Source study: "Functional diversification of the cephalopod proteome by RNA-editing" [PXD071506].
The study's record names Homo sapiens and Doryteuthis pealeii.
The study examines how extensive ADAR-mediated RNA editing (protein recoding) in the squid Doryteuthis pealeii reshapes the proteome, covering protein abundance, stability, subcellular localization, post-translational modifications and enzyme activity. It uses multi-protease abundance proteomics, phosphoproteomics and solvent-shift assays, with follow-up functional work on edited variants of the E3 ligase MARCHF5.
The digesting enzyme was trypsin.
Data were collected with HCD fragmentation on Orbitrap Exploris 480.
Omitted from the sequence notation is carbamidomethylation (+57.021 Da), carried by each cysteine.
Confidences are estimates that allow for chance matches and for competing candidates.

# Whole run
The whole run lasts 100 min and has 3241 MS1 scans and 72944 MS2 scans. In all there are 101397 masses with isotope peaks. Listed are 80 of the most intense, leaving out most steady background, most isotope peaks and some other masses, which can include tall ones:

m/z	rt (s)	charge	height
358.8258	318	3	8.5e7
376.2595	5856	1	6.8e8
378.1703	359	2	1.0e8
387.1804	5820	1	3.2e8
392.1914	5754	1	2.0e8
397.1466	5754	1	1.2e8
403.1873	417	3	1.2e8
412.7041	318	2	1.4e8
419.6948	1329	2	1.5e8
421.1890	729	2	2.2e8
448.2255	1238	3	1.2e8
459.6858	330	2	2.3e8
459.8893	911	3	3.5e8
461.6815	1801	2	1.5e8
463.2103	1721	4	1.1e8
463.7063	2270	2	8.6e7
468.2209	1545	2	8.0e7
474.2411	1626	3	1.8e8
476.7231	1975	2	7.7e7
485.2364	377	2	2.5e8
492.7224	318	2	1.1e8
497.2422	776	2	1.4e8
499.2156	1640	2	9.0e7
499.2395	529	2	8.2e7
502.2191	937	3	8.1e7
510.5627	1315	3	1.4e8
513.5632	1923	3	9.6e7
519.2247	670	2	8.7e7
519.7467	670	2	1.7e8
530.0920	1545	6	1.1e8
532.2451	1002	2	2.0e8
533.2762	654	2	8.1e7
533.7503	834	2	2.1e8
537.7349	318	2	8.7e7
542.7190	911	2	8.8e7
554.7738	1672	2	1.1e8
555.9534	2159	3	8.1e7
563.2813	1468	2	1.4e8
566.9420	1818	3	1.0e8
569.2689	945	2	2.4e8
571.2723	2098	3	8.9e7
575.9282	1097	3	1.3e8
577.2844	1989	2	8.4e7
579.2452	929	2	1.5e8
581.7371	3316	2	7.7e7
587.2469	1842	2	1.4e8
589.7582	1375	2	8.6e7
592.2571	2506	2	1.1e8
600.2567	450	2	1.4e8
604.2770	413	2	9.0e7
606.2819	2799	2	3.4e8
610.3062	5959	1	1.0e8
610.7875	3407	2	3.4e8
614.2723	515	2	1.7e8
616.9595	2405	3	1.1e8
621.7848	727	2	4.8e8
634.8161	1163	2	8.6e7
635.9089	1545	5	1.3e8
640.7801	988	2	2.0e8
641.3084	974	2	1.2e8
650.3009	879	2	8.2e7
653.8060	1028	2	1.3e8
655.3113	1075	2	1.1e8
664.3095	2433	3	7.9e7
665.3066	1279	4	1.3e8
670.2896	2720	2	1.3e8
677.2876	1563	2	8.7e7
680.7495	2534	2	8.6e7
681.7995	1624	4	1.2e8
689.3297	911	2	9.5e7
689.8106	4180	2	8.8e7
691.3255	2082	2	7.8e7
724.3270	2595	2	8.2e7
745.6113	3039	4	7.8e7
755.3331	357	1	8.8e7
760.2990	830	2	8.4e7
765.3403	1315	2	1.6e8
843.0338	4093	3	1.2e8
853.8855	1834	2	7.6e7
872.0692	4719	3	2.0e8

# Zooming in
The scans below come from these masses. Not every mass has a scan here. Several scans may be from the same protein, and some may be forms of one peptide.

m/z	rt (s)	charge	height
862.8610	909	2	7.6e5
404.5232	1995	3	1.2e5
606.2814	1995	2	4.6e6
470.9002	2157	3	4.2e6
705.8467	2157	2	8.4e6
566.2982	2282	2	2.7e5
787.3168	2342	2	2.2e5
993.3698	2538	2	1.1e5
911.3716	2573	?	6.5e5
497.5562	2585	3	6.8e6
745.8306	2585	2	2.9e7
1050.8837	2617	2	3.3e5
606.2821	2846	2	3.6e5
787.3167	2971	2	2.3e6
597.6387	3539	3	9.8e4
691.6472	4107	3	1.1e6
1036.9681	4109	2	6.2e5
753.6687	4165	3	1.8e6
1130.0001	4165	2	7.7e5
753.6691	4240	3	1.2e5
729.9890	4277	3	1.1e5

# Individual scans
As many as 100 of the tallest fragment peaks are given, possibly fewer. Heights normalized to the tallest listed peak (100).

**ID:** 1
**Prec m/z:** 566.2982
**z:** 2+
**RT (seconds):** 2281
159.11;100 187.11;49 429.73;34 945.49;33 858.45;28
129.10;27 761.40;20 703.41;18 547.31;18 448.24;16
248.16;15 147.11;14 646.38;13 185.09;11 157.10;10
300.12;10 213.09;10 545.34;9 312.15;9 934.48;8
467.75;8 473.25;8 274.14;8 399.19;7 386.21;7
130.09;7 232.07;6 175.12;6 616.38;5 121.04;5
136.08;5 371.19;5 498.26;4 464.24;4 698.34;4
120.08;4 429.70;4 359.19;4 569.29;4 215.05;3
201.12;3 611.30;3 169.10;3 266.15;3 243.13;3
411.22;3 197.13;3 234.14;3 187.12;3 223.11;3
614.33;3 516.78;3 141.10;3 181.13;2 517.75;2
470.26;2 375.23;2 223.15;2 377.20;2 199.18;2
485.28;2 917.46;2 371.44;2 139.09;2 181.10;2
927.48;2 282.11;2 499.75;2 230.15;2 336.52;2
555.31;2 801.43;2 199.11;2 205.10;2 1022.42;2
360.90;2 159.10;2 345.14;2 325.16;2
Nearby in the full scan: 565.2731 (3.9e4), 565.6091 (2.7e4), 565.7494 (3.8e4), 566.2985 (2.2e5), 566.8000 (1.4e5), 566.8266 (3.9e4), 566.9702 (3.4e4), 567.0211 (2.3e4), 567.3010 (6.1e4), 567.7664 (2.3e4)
Candidates: {"SVSPDVVAETK": "99%"}
Peaks accounted for:
147.11 → y1
248.16 → y2
377.20 → y3
448.24 → y4
547.31 → y5
646.38 → y6
761.40 → y7
858.45 → y8
429.73 → y8++
945.49 → y9
473.25 → y9++
187.11 → b2
274.14 → b3
371.19 → b4
129.10 → y1-H2O
130.09 → y1-NH3
230.15 → y2-H2O
359.19 → y3-H2O
927.48 → y9-H2O
464.24 → y9-H2O++
169.10 → b2-H2O
159.11 → a2
157.10 → internal SP-CO
185.09 → internal SP
213.09 → internal PD
282.11 → internal SPD-H2O
300.12 → internal SPD
312.15 → internal PDV
399.19 → internal VSPD
411.22 → internal PDVV
611.30 → internal PDVVAE

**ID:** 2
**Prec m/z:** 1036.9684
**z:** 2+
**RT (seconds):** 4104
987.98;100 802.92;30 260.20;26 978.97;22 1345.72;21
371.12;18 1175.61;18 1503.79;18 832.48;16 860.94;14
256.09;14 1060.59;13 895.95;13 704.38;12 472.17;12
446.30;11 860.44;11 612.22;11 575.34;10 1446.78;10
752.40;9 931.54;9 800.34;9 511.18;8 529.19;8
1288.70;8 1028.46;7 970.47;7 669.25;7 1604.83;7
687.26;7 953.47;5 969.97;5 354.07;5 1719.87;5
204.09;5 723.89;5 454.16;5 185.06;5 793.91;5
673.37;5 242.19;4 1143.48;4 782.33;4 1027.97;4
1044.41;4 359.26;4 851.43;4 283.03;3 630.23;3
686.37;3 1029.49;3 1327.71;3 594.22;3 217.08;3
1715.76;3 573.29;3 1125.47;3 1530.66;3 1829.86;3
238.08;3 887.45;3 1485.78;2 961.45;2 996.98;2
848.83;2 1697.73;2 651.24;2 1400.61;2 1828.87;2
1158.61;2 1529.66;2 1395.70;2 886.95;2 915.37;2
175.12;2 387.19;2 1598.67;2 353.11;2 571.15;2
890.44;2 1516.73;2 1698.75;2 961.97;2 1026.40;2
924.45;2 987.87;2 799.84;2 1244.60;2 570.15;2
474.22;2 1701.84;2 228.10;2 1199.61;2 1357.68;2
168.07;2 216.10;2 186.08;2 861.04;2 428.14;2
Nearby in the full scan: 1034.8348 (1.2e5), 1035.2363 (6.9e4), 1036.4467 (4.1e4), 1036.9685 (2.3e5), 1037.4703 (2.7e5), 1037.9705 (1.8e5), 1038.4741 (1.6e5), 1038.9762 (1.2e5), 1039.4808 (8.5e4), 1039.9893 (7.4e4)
Candidates: {"S[+79.9663]DADTGTGLDEVKEESVLK": "99%"}
Peaks accounted for:
260.20 → y2
359.26 → y3
446.30 → y4
575.34 → y5
704.38 → y6
832.48 → y7
931.54 → y8
1060.59 → y9
1175.61 → y10
1288.70 → y11
1345.72 → y12
673.37 → y12++
1446.78 → y13
723.89 → y13++
1503.79 → y14
752.40 → y14++
1604.83 → y15
802.92 → y15++
1719.87 → y16
860.44 → y16++
895.95 → y17++
953.47 → y18++
283.03 → b2
354.07 → b3
570.15 → b5
242.19 → y2-H2O
686.37 → y6-H2O
1327.71 → y12-H2O
1485.78 → y14-H2O
793.91 → y15-H2O++
1701.84 → y16-H2O
851.43 → y16-H2O++
886.95 → y17-H2O++
887.45 → y17-NH3++
185.06 → b2-H3PO4
256.09 → b3-H3PO4
371.12 → b4-H3PO4
472.17 → b5-H3PO4
529.19 → b6-H3PO4
630.23 → b7-H3PO4
687.26 → b8-H3PO4
800.34 → b9-H3PO4
915.37 → b10-H3PO4
1044.41 → b11-H3PO4
1143.48 → b12-H3PO4
1400.61 → b14-H3PO4
1529.66 → b15-H3PO4
848.83 → b16-H2O++
1715.76 → b17-H3PO4
987.98 → prec-H3PO4++
1027.97 → prec-H2O++
216.10 → internal GTG
217.08 → internal DT
387.19 → internal KEE
474.22 → internal KEES
860.94 → y16++ isotope
1028.46 → prec-H2O++ isotope
1530.66 → b15-H3PO4 isotope

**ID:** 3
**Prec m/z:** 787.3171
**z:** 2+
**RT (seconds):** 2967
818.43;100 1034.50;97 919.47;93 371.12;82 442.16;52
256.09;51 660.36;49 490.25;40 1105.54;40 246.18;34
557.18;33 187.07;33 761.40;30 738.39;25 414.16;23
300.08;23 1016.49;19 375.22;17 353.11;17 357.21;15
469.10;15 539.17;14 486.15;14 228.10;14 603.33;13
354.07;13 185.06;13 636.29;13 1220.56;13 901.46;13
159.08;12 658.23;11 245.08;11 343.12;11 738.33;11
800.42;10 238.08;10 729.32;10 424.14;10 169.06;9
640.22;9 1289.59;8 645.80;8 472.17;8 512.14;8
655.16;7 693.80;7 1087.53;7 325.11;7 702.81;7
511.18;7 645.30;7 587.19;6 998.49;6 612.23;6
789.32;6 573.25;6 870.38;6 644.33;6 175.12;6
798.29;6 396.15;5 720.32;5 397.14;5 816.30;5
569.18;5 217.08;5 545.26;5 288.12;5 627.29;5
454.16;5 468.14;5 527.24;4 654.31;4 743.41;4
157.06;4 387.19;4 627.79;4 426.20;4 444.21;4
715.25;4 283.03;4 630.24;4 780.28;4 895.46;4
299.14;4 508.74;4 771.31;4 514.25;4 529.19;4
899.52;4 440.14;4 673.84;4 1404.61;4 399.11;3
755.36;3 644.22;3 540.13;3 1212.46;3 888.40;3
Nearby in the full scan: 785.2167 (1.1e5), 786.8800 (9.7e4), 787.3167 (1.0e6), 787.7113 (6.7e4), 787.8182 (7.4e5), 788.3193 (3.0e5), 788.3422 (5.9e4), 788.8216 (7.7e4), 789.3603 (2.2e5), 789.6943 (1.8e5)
Candidates: {"ADS[+79.9663]DADTGTGLDEVK": "99%"}
Peaks accounted for:
246.18 → y2
375.22 → y3
490.25 → y4
603.33 → y5
660.36 → y6
761.40 → y7
818.43 → y8
919.47 → y9
1034.50 → y10
1105.54 → y11
1220.56 → y12
187.07 → b2
354.07 → b3
469.10 → b4
540.13 → b5
655.16 → b6
357.21 → y3-H2O
800.42 → y8-H2O
901.46 → y9-H2O
1016.49 → y10-H2O
508.74 → y10-H2O++
1087.53 → y11-H2O
1289.59 → y13-H3PO4
645.30 → y13-H3PO4++
1404.61 → y14-H3PO4
702.81 → y14-H3PO4++
169.06 → b2-H2O
256.09 → b3-H3PO4
371.12 → b4-H3PO4
442.16 → b5-H3PO4
557.18 → b6-H3PO4
658.23 → b7-H3PO4
715.25 → b8-H3PO4
816.30 → b9-H3PO4
159.08 → a2
512.14 → a5
738.33 → prec-H3PO4++
217.08 → internal DT
245.08 → internal DE
283.03 → internal DS[+79.9663]
288.12 → internal ADT
387.19 → internal TGLD
645.80 → y13-H3PO4++ isotope

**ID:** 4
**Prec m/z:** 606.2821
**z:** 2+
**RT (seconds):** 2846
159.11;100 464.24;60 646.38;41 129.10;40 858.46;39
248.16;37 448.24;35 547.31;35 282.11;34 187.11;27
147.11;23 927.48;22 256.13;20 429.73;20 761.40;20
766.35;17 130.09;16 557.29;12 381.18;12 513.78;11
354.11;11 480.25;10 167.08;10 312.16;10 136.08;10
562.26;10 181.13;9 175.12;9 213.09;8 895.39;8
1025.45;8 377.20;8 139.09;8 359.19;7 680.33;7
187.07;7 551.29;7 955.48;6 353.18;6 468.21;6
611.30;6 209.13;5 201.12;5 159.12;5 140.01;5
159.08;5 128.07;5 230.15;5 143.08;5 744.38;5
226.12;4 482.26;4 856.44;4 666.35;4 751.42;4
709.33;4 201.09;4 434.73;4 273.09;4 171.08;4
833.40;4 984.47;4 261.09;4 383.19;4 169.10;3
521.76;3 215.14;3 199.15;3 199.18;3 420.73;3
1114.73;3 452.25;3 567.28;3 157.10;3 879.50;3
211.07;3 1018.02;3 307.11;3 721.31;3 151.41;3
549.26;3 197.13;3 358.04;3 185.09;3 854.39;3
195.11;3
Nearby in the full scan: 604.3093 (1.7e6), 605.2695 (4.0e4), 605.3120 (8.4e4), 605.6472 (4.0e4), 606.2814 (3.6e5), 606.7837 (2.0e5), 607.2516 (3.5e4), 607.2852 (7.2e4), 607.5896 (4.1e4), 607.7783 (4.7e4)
Compared with scan 1, this peptide measures about 79.97 Da heavier. Recurring here: scan 1's y2, y3, y4, y5, y6, y7, y8 and y8++. Moved by the same mass: that scan's b3 to 354.11, y9 to 1025.45.
Candidates: {"SVS[+79.9663]PDVVAETK": "99%"}
Peaks accounted for:
147.11 → y1
248.16 → y2
377.20 → y3
448.24 → y4
547.31 → y5
646.38 → y6
761.40 → y7
858.46 → y8
429.73 → y8++
1025.45 → y9
187.11 → b2
354.11 → b3
129.10 → y1-H2O
130.09 → y1-NH3
230.15 → y2-H2O
359.19 → y3-H2O
744.38 → y7-NH3
420.73 → y8-H2O++
927.48 → y9-H3PO4
464.24 → y9-H3PO4++
513.78 → y10-H3PO4++
169.10 → b2-H2O
256.13 → b3-H3PO4
353.18 → b4-H3PO4
468.21 → b5-H3PO4
567.28 → b6-H3PO4
666.35 → b7-H3PO4
159.11 → a2
557.29 → prec-H3PO4++
185.09 → internal PD-CO
199.15 → internal VV
201.09 → internal AE
213.09 → internal PD
312.16 → internal PDV
482.26 → internal PDVVA
611.30 → internal PDVVAE

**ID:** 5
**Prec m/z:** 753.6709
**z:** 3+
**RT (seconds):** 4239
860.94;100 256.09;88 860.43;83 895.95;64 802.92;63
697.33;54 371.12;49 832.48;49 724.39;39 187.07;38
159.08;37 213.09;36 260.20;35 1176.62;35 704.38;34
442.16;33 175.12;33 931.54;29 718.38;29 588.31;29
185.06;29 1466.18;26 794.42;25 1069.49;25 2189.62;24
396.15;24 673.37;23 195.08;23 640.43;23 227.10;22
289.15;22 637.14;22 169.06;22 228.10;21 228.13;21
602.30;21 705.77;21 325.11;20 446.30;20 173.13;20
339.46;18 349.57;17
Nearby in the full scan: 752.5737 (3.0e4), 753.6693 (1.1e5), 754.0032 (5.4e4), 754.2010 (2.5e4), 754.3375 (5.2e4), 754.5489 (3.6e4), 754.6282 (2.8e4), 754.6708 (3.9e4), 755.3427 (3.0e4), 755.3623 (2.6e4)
Compared with scan 2, the neutral mass is about 186.07 Da heavier. The peaks in common include that scan's y4, y6, y7, y8, y12++, y15++, y16++ and y17++.
Candidates: {"ADS[+79.9663]DADTGTGLDEVKEESVLK": "99%"}
Peaks accounted for:
260.20 → y2
446.30 → y4
704.38 → y6
832.48 → y7
931.54 → y8
588.31 → y10++
673.37 → y12++
802.92 → y15++
860.43 → y16++
895.95 → y17++
187.07 → b2
794.42 → y15-NH3++
169.06 → b2-H2O
256.09 → b3-H3PO4
371.12 → b4-H3PO4
442.16 → b5-H3PO4
159.08 → a2
860.94 → y16++ isotope

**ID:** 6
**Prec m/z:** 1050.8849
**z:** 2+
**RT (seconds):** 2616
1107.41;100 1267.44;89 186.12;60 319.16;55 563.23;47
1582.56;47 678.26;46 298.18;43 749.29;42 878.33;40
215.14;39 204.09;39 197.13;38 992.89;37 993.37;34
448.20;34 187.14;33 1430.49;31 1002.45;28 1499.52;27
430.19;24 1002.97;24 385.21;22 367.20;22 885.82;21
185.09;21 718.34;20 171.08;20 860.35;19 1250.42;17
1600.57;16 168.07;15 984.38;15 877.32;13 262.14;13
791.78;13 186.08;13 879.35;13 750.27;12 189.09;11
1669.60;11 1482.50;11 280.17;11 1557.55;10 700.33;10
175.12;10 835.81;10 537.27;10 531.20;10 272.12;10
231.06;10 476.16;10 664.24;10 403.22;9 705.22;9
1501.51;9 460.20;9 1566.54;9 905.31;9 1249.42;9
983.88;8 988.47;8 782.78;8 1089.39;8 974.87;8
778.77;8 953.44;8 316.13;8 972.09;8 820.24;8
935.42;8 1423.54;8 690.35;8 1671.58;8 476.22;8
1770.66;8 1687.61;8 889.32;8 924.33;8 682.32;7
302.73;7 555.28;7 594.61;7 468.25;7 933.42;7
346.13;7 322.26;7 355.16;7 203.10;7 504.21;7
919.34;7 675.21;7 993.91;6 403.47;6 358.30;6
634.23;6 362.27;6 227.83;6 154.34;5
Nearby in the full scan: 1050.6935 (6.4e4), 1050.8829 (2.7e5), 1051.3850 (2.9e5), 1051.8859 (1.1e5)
Candidates: {"LTTSTS[+79.9663]YCGGDEADDEGKD": "90%", "LTTST[+79.9663]SYCGGDEADDEGKD": "5%"}
Peaks accounted for, taking the likeliest candidate:
262.14 → y2
319.16 → y3
448.20 → y4
563.23 → y5
678.26 → y6
749.29 → y7
878.33 → y8
993.37 → y9
1107.41 → y11
1267.44 → y12
634.23 → y12++
1430.49 → y13
215.14 → b2
403.22 → b4
430.19 → y4-H2O
1089.39 → y11-H2O
1249.42 → y12-H2O
1250.42 → y12-NH3
1499.52 → y14-H3PO4
750.27 → y14-H3PO4++
1600.57 → y15-H3PO4
1687.61 → y16-H3PO4
197.13 → b2-H2O
298.18 → b3-H2O
385.21 → b4-H2O
187.14 → a2
171.08 → internal TS-H2O
185.09 → internal TT-H2O
186.12 → internal GK
189.09 → internal TS
203.10 → internal TT
231.06 → internal DD

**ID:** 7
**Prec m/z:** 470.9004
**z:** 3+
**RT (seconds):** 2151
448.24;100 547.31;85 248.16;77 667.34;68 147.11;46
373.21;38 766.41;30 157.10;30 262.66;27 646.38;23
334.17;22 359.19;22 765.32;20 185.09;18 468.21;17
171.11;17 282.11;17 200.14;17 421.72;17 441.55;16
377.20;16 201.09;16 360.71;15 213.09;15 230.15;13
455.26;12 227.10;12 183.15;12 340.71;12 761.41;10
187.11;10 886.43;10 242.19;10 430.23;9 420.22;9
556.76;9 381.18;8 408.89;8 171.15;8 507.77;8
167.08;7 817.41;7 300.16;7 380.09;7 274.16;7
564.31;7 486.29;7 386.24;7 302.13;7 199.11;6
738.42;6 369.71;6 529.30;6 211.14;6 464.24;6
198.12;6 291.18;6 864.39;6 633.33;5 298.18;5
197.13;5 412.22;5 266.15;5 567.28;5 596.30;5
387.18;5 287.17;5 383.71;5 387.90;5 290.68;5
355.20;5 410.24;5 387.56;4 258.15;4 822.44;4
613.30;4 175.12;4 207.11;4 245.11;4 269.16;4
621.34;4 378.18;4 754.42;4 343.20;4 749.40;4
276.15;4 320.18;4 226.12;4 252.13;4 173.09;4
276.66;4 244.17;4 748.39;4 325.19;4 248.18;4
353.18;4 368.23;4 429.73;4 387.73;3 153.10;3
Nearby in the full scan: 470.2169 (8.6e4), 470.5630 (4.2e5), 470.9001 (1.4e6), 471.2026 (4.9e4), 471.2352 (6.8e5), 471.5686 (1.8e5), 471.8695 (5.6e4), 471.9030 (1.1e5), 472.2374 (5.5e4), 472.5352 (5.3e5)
Compared with scan 4, the neutral mass is about 199.13 Da heavier. The peaks in common include scan 4's y1, y2, y3, y4, y5, y6, y7 and y8++. Shifted by that mass: scan 4's b2 to 386.24 (b4 here).
Candidates: {"AKSVS[+79.9663]PDVVAETK": "99%"}
Peaks accounted for:
147.11 → y1
248.16 → y2
377.20 → y3
448.24 → y4
547.31 → y5
274.16 → y5++
646.38 → y6
761.41 → y7
429.73 → y8++
200.14 → b2
287.17 → b3
386.24 → b4
765.32 → b7
864.39 → b8
230.15 → y2-H2O
359.19 → y3-H2O
430.23 → y4-H2O
529.30 → y5-H2O
464.24 → y9-H3PO4++
621.34 → y12-H3PO4++
269.16 → b3-H2O
368.23 → b4-H2O
455.26 → b5-H3PO4
276.66 → b6-H3PO4++
667.34 → b7-H3PO4
334.17 → b7-H3PO4++
766.41 → b8-H3PO4
383.71 → b8-H3PO4++
171.11 → internal VA
173.09 → internal AE-CO
185.09 → internal PD-CO
187.11 → internal SV
201.09 → internal AE
213.09 → internal PD
300.16 → internal VAE
302.13 → internal AET
380.09 → internal S[+79.9663]PD

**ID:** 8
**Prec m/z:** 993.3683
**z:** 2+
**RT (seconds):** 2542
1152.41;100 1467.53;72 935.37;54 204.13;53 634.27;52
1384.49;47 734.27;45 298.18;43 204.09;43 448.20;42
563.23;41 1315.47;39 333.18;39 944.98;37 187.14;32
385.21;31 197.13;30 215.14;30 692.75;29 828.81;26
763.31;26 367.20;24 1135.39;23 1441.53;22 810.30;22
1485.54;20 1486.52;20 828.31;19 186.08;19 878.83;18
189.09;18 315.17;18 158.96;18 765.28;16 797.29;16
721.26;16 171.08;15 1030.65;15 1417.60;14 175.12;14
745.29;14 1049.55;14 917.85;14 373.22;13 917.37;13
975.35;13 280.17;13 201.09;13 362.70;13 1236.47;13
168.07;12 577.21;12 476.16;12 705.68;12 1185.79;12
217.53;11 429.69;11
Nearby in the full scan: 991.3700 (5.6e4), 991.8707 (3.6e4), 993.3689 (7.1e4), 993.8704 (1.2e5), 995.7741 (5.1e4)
Relative to scan 6, the neutral mass is about 115.03 Da lighter. The peaks in common include that scan's b2. Shifted by that mass: that scan's y3 to 204.13 (y2 here), y4 to 333.18 (y3 here), y5 to 448.20 (y4 here), y6 to 563.23 (y5 here), y7 to 634.27 (y6 here).
Candidates: {"LTTSTS[+79.9663]YCGGDEADDEGK": "90%"}
Peaks accounted for:
204.13 → y2
333.18 → y3
448.20 → y4
563.23 → y5
634.27 → y6
763.31 → y7
935.37 → y9
1152.41 → y11
1315.47 → y12
215.14 → b2
315.17 → y3-H2O
745.29 → y7-H2O
975.35 → y10-NH3
1135.39 → y11-NH3
1384.49 → y13-H3PO4
692.75 → y13-H3PO4++
1485.54 → y14-H3PO4
197.13 → b2-H2O
298.18 → b3-H2O
385.21 → b4-H2O
187.14 → a2
171.08 → internal TS-H2O
189.09 → internal TS
201.09 → internal EA

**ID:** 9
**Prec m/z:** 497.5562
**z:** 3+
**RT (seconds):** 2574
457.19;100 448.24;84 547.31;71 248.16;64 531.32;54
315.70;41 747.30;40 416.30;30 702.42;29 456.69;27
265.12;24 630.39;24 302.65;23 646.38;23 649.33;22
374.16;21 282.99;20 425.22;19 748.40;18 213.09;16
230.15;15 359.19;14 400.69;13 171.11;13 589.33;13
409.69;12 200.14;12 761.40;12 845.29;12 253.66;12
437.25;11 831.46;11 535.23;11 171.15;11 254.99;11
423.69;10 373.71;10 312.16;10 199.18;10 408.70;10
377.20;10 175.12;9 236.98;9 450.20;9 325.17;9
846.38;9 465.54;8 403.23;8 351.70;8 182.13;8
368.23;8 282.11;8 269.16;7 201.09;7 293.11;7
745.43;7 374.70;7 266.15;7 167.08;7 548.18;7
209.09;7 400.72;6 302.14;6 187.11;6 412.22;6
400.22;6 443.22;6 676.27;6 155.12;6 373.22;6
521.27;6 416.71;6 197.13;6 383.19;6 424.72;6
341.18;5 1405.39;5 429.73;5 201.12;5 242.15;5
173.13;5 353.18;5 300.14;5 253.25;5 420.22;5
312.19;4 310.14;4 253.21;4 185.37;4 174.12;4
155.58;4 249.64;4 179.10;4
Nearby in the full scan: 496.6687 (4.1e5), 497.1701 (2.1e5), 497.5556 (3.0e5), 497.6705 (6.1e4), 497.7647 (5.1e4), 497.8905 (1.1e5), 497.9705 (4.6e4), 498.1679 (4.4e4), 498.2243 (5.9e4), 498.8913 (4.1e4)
Relative to scan 7, this peptide measures about 79.97 Da heavier. The peaks in common include that scan's b2, y2, y3, y4, y5, y6, y7 and y8++. Shifted by that mass: scan 7's b7 to 845.29.
Candidates: {"AKS[+79.9663]VS[+79.9663]PDVVAETK": "99%"}
Peaks accounted for:
248.16 → y2
377.20 → y3
448.24 → y4
547.31 → y5
646.38 → y6
761.40 → y7
429.73 → y8++
200.14 → b2
845.29 → b7
230.15 → y2-H2O
359.19 → y3-H2O
182.13 → b2-H2O
269.16 → b3-H3PO4
368.23 → b4-H3PO4
535.23 → b5-H3PO4
747.30 → b7-H3PO4
374.16 → b7-H3PO4++
846.38 → b8-H3PO4
423.69 → b8-H3PO4++
302.14 → internal AET
312.16 → internal PDV

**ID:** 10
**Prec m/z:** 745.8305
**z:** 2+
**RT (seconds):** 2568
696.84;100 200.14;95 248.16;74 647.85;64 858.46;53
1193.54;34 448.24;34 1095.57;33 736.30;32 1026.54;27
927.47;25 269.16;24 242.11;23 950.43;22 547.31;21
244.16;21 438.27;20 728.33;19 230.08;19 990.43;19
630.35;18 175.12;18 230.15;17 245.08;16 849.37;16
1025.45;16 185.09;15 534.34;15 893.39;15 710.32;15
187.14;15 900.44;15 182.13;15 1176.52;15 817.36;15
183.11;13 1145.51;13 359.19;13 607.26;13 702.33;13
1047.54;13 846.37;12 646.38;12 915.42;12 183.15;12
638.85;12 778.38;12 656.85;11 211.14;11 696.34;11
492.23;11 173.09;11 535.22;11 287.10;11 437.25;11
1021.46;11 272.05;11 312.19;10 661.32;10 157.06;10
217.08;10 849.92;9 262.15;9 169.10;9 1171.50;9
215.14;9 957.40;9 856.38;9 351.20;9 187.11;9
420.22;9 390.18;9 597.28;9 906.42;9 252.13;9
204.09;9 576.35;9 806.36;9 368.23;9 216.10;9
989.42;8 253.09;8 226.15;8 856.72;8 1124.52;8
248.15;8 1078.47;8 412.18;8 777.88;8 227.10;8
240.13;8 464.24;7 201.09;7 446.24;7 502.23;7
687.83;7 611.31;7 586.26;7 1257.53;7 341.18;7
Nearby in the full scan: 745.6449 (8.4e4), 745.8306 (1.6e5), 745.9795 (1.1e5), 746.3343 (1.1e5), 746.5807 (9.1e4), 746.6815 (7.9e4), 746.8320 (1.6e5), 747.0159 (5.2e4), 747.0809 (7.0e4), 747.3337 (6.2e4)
The same neutral mass as scan 9, at another charge and at about the same time. Recurring here: that scan's b2, y2, y4, y5 and y6.
Candidates: {"AKS[+79.9663]VS[+79.9663]PDVVAETK": "99%"}
Peaks accounted for:
248.16 → y2
448.24 → y4
547.31 → y5
646.38 → y6
858.46 → y8
1025.45 → y9
1124.52 → y10
200.14 → b2
230.15 → y2-H2O
359.19 → y3-H2O
927.47 → y9-H3PO4
464.24 → y9-H3PO4++
1026.54 → y10-H3PO4
1193.54 → y11-H3PO4
597.28 → y11-H3PO4++
661.32 → y12-H3PO4++
182.13 → b2-H2O
183.11 → b2-NH3
269.16 → b3-H3PO4
368.23 → b4-H3PO4
846.37 → b8-H3PO4
696.84 → prec-H3PO4++
173.09 → internal AE-CO
201.09 → internal AE
611.31 → internal PDVVAE

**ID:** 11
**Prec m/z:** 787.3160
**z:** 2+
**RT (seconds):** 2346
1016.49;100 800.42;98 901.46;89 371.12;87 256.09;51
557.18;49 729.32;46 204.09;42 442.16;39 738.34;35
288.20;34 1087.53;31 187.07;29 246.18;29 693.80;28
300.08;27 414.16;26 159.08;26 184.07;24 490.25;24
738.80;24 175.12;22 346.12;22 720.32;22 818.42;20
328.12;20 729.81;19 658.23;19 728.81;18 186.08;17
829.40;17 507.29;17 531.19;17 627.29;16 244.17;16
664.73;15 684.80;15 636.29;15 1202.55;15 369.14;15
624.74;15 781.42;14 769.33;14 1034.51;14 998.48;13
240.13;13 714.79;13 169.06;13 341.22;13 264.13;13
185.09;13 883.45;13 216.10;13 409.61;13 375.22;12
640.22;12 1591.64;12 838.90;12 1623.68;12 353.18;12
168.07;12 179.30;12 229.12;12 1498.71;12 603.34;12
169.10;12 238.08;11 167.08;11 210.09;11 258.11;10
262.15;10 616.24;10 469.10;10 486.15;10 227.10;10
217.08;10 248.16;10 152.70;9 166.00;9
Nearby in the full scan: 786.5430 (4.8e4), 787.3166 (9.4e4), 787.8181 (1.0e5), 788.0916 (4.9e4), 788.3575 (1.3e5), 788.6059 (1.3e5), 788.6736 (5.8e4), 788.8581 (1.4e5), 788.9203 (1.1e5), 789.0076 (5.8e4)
The same precursor as scan 3, but 10 min earlier. The peaks in common include scan 3's b2, b4, y2, y3, y4, y5, y8 and y10.
Candidates: {"ADS[+79.9663]DADTGTGLDEVK": "60%", "ADSDADT[+79.9663]GTGLDEVK": "20%", "ADSDADTGT[+79.9663]GLDEVK": "20%"}
Peaks accounted for, taking the likeliest candidate:
246.18 → y2
375.22 → y3
490.25 → y4
603.34 → y5
818.42 → y8
1034.51 → y10
187.07 → b2
469.10 → b4
800.42 → y8-H2O
901.46 → y9-H2O
1016.49 → y10-H2O
1087.53 → y11-H2O
1202.55 → y12-H2O
169.06 → b2-H2O
256.09 → b3-H3PO4
371.12 → b4-H3PO4
442.16 → b5-H3PO4
557.18 → b6-H3PO4
658.23 → b7-H3PO4
159.08 → a2
216.10 → internal GTG
217.08 → internal DT
229.12 → internal LD

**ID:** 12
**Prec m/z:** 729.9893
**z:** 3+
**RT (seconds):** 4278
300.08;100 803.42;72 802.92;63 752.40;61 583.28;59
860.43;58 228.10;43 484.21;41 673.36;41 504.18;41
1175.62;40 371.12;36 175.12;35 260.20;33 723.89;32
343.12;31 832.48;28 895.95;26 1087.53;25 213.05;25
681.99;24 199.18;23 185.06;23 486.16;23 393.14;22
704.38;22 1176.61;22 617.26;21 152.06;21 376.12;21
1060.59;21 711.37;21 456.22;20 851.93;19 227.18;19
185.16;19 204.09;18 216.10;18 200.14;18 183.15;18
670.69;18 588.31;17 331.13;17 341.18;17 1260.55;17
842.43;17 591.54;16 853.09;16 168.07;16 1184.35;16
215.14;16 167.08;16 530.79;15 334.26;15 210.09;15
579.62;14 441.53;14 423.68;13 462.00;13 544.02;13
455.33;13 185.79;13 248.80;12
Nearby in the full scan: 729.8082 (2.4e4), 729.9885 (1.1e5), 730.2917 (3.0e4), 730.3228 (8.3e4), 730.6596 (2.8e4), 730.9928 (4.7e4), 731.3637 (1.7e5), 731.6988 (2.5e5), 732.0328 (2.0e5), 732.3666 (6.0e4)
Compared with scan 5, this peptide measures about 71.04 Da lighter. Shared peaks include scan 5's y2, y6, y7, y10++, y12++, y15++, y16++ and y17++.
Candidates: {"DS[+79.9663]DADTGTGLDEVKEESVLK": "99%"}
Peaks accounted for:
260.20 → y2
704.38 → y6
832.48 → y7
1060.59 → y9
530.79 → y9++
1175.62 → y10
588.31 → y10++
673.36 → y12++
723.89 → y13++
752.40 → y14++
802.92 → y15++
860.43 → y16++
895.95 → y17++
215.14 → y4-NH3++
185.06 → b2-H3PO4
300.08 → b3-H3PO4
371.12 → b4-H3PO4
216.10 → internal GTG
803.42 → y15++ isotope

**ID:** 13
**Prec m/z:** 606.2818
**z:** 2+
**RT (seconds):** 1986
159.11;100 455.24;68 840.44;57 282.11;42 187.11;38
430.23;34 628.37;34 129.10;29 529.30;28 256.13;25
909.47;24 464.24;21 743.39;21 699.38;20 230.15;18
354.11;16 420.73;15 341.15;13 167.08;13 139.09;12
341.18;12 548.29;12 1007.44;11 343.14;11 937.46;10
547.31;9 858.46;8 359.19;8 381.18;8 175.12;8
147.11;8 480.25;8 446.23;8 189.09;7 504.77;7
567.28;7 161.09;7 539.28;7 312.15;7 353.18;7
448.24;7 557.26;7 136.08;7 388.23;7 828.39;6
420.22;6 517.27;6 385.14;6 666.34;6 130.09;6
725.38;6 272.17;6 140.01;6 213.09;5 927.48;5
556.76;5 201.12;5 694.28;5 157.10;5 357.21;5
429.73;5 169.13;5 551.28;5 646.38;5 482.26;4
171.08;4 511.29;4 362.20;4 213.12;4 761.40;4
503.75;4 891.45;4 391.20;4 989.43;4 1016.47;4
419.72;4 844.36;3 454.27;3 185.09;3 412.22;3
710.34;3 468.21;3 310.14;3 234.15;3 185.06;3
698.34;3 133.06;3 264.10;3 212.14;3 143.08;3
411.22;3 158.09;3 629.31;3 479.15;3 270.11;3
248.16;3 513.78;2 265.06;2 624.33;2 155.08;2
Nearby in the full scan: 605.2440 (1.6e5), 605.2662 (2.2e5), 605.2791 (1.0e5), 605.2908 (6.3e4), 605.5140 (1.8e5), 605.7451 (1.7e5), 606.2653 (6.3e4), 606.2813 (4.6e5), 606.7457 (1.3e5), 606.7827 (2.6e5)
Same precursor as scan 4, but 14 min earlier. Recurring here: that scan's y1, y2, y4, y5, y6, y7, y8 and y8++.
Candidates: {"SVS[+79.9663]PDVVAETK": "99%"}
Peaks accounted for:
147.11 → y1
248.16 → y2
448.24 → y4
547.31 → y5
646.38 → y6
761.40 → y7
858.46 → y8
429.73 → y8++
187.11 → b2
354.11 → b3
129.10 → y1-H2O
130.09 → y1-NH3
230.15 → y2-H2O
359.19 → y3-H2O
430.23 → y4-H2O
529.30 → y5-H2O
628.37 → y6-H2O
743.39 → y7-H2O
840.44 → y8-H2O
420.73 → y8-H2O++
927.48 → y9-H3PO4
1007.44 → y9-H2O
464.24 → y9-H3PO4++
513.78 → y10-H3PO4++
256.13 → b3-H3PO4
353.18 → b4-H3PO4
468.21 → b5-H3PO4
567.28 → b6-H3PO4
666.34 → b7-H3PO4
159.11 → a2
185.09 → internal PD-CO
213.09 → internal PD
265.06 → internal S[+79.9663]P
312.15 → internal PDV
411.22 → internal PDVV
479.15 → internal VS[+79.9663]PD
482.26 → internal PDVVA

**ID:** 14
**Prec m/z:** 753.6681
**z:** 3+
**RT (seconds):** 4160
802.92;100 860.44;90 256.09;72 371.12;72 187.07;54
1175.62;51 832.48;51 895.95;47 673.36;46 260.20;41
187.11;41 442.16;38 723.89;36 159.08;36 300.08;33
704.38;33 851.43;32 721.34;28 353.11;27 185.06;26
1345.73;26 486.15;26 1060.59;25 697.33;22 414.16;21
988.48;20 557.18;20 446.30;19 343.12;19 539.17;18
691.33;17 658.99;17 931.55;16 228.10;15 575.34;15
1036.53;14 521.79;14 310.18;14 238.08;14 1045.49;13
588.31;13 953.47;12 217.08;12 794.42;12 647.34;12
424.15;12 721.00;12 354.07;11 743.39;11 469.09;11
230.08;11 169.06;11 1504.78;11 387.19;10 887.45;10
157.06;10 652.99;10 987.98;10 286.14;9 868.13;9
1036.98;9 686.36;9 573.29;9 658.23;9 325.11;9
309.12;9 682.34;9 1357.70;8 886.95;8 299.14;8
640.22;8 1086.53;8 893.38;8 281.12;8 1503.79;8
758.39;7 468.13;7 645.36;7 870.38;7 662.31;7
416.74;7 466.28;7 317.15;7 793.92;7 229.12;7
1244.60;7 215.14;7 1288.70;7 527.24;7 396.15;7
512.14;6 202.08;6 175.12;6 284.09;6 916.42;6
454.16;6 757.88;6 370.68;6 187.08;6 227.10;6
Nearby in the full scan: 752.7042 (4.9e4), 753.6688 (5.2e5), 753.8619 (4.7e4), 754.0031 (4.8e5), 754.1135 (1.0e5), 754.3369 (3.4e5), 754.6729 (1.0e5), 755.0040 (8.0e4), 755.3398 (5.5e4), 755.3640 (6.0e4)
Same precursor as scan 5. Shared peaks include that scan's y6, y7, y8, y10++, y12++, y15++, y16++ and y17++.
Candidates: {"ADS[+79.9663]DADTGTGLDEVKEESVLK": "99%"}
Peaks accounted for:
260.20 → y2
446.30 → y4
575.34 → y5
704.38 → y6
832.48 → y7
416.74 → y7++
931.55 → y8
466.28 → y8++
1060.59 → y9
1175.62 → y10
588.31 → y10++
1288.70 → y11
673.36 → y12++
723.89 → y13++
1503.79 → y14
802.92 → y15++
860.44 → y16++
895.95 → y17++
953.47 → y18++
187.07 → b2
354.07 → b3
469.09 → b4
215.14 → y4-NH3++
521.79 → y9-H2O++
743.39 → y14-H2O++
793.92 → y15-H2O++
851.43 → y16-H2O++
886.95 → y17-H2O++
887.45 → y17-NH3++
987.98 → y19-H3PO4++
1045.49 → y20-H3PO4++
169.06 → b2-H2O
256.09 → b3-H3PO4
371.12 → b4-H3PO4
442.16 → b5-H3PO4
557.18 → b6-H3PO4
658.23 → b7-H3PO4
159.08 → a2
721.00 → prec-H3PO4+++
187.11 → internal SV
217.08 → internal DT
229.12 → internal LD
286.14 → internal GLD
317.15 → internal TGTG
387.19 → internal KEE
721.34 → prec-H3PO4+++ isotope
794.42 → y15-H2O++ isotope
988.48 → y19-H3PO4++ isotope
1504.78 → y14 isotope

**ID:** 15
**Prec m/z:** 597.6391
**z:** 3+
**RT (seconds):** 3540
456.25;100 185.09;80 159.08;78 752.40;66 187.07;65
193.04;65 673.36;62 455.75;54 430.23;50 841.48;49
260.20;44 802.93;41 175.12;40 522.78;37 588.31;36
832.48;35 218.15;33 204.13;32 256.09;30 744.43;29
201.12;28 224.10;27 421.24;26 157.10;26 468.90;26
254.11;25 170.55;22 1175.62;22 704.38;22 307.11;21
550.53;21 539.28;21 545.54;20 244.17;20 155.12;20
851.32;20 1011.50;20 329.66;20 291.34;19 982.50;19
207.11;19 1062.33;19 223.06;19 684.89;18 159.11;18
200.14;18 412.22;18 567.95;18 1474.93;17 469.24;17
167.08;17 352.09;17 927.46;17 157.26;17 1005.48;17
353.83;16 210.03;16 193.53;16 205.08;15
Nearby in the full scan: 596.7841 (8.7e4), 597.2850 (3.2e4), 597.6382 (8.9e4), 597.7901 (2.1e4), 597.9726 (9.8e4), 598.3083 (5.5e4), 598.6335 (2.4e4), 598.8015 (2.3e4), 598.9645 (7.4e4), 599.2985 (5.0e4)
Relative to scan 2, this peptide measures about 282.03 Da lighter. Recurring here: scan 2's y2, y6, y7, y10, y12++, y14++ and y15++.
Candidates: {"ADTGTGLDEVKEESVLK": "90%"}
Peaks accounted for:
260.20 → y2
704.38 → y6
832.48 → y7
1175.62 → y10
588.31 → y10++
673.36 → y12++
752.40 → y14++
802.93 → y15++
187.07 → b2
159.08 → a2

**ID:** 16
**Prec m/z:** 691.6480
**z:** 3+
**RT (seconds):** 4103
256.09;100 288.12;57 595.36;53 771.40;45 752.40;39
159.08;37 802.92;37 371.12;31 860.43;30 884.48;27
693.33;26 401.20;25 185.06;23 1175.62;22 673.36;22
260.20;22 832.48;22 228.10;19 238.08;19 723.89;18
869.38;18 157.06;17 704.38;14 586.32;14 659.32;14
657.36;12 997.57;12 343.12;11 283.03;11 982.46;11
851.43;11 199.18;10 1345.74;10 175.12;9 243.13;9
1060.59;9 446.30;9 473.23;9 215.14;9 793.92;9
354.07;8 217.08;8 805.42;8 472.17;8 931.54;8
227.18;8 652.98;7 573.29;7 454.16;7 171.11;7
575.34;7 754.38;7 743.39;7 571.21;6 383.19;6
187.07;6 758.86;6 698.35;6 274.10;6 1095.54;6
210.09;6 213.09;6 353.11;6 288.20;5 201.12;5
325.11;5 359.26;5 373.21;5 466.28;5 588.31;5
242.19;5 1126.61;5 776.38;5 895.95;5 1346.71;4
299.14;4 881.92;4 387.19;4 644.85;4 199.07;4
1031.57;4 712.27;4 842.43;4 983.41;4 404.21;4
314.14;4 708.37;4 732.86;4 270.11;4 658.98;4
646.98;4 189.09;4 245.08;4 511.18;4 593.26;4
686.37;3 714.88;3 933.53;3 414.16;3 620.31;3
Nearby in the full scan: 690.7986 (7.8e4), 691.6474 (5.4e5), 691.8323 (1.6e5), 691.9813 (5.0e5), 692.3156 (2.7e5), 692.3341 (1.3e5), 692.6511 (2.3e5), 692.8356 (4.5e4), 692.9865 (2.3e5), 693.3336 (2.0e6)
Same neutral mass as scan 2, in a different charge state and at about the same time. Recurring here: that scan's y9, y10, y12++, y13++, y14++, y15++, y16++ and y17++.
Candidates: {"S[+79.9663]DADTGTGLDEVKEESVLK": "99%"}
Peaks accounted for:
260.20 → y2
359.26 → y3
446.30 → y4
575.34 → y5
704.38 → y6
832.48 → y7
931.54 → y8
466.28 → y8++
1060.59 → y9
1175.62 → y10
588.31 → y10++
644.85 → y11++
673.36 → y12++
723.89 → y13++
752.40 → y14++
802.92 → y15++
860.43 → y16++
895.95 → y17++
283.03 → b2
354.07 → b3
242.19 → y2-H2O
215.14 → y4-NH3++
686.37 → y6-H2O
714.88 → y13-H2O++
743.39 → y14-H2O++
793.92 → y15-H2O++
851.43 → y16-H2O++
185.06 → b2-H3PO4
256.09 → b3-H3PO4
371.12 → b4-H3PO4
472.17 → b5-H3PO4
159.08 → internal TG
171.11 → internal GL
187.07 → internal DA
189.09 → internal DT-CO
199.07 → internal DT-H2O
217.08 → internal DT
245.08 → internal DE
270.11 → internal ADT-H2O
274.10 → internal DTG
288.12 → internal ADT
387.19 → internal KEE

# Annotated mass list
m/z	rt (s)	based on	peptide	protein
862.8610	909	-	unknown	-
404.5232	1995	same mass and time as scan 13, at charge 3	SVS[+79.9663]PDVVAETK	NF220
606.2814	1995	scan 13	SVS[+79.9663]PDVVAETK	NF220
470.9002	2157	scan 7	AKSVS[+79.9663]PDVVAETK	NF220
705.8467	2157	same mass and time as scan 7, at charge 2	AKSVS[+79.9663]PDVVAETK	NF220
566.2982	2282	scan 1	SVSPDVVAETK	NF220
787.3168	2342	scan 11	ADS[+79.9663]DADTGTGLDEVK (site uncertain)	NF220
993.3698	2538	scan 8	LTTSTS[+79.9663]YCGGDEADDEGK	NF220
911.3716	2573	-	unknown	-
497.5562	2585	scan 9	AKS[+79.9663]VS[+79.9663]PDVVAETK	NF220
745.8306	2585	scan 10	AKS[+79.9663]VS[+79.9663]PDVVAETK	NF220
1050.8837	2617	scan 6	LTTSTS[+79.9663]YCGGDEADDEGKD (site uncertain)	NF220
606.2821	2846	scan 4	SVS[+79.9663]PDVVAETK	NF220
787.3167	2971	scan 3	ADS[+79.9663]DADTGTGLDEVK	NF220
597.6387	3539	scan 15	ADTGTGLDEVKEESVLK	NF220
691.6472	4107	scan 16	S[+79.9663]DADTGTGLDEVKEESVLK	NF220
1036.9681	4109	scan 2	S[+79.9663]DADTGTGLDEVKEESVLK	NF220
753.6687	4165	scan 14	ADS[+79.9663]DADTGTGLDEVKEESVLK	NF220
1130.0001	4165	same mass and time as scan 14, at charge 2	ADS[+79.9663]DADTGTGLDEVKEESVLK	NF220
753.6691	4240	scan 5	ADS[+79.9663]DADTGTGLDEVKEESVLK	NF220
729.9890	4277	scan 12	DS[+79.9663]DADTGTGLDEVKEESVLK	NF220

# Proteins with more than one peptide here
- Scans 1, 2, 3, 4, 5, 6, 7, 8, 9, 10, 11, 12, 13, 14, 15 and 16: 9 peptides of Neurofilament protein (NF220, Q25388, Doryteuthis pealeii). These scans cover residues 489-520 and 536-556 of its 1200 residues.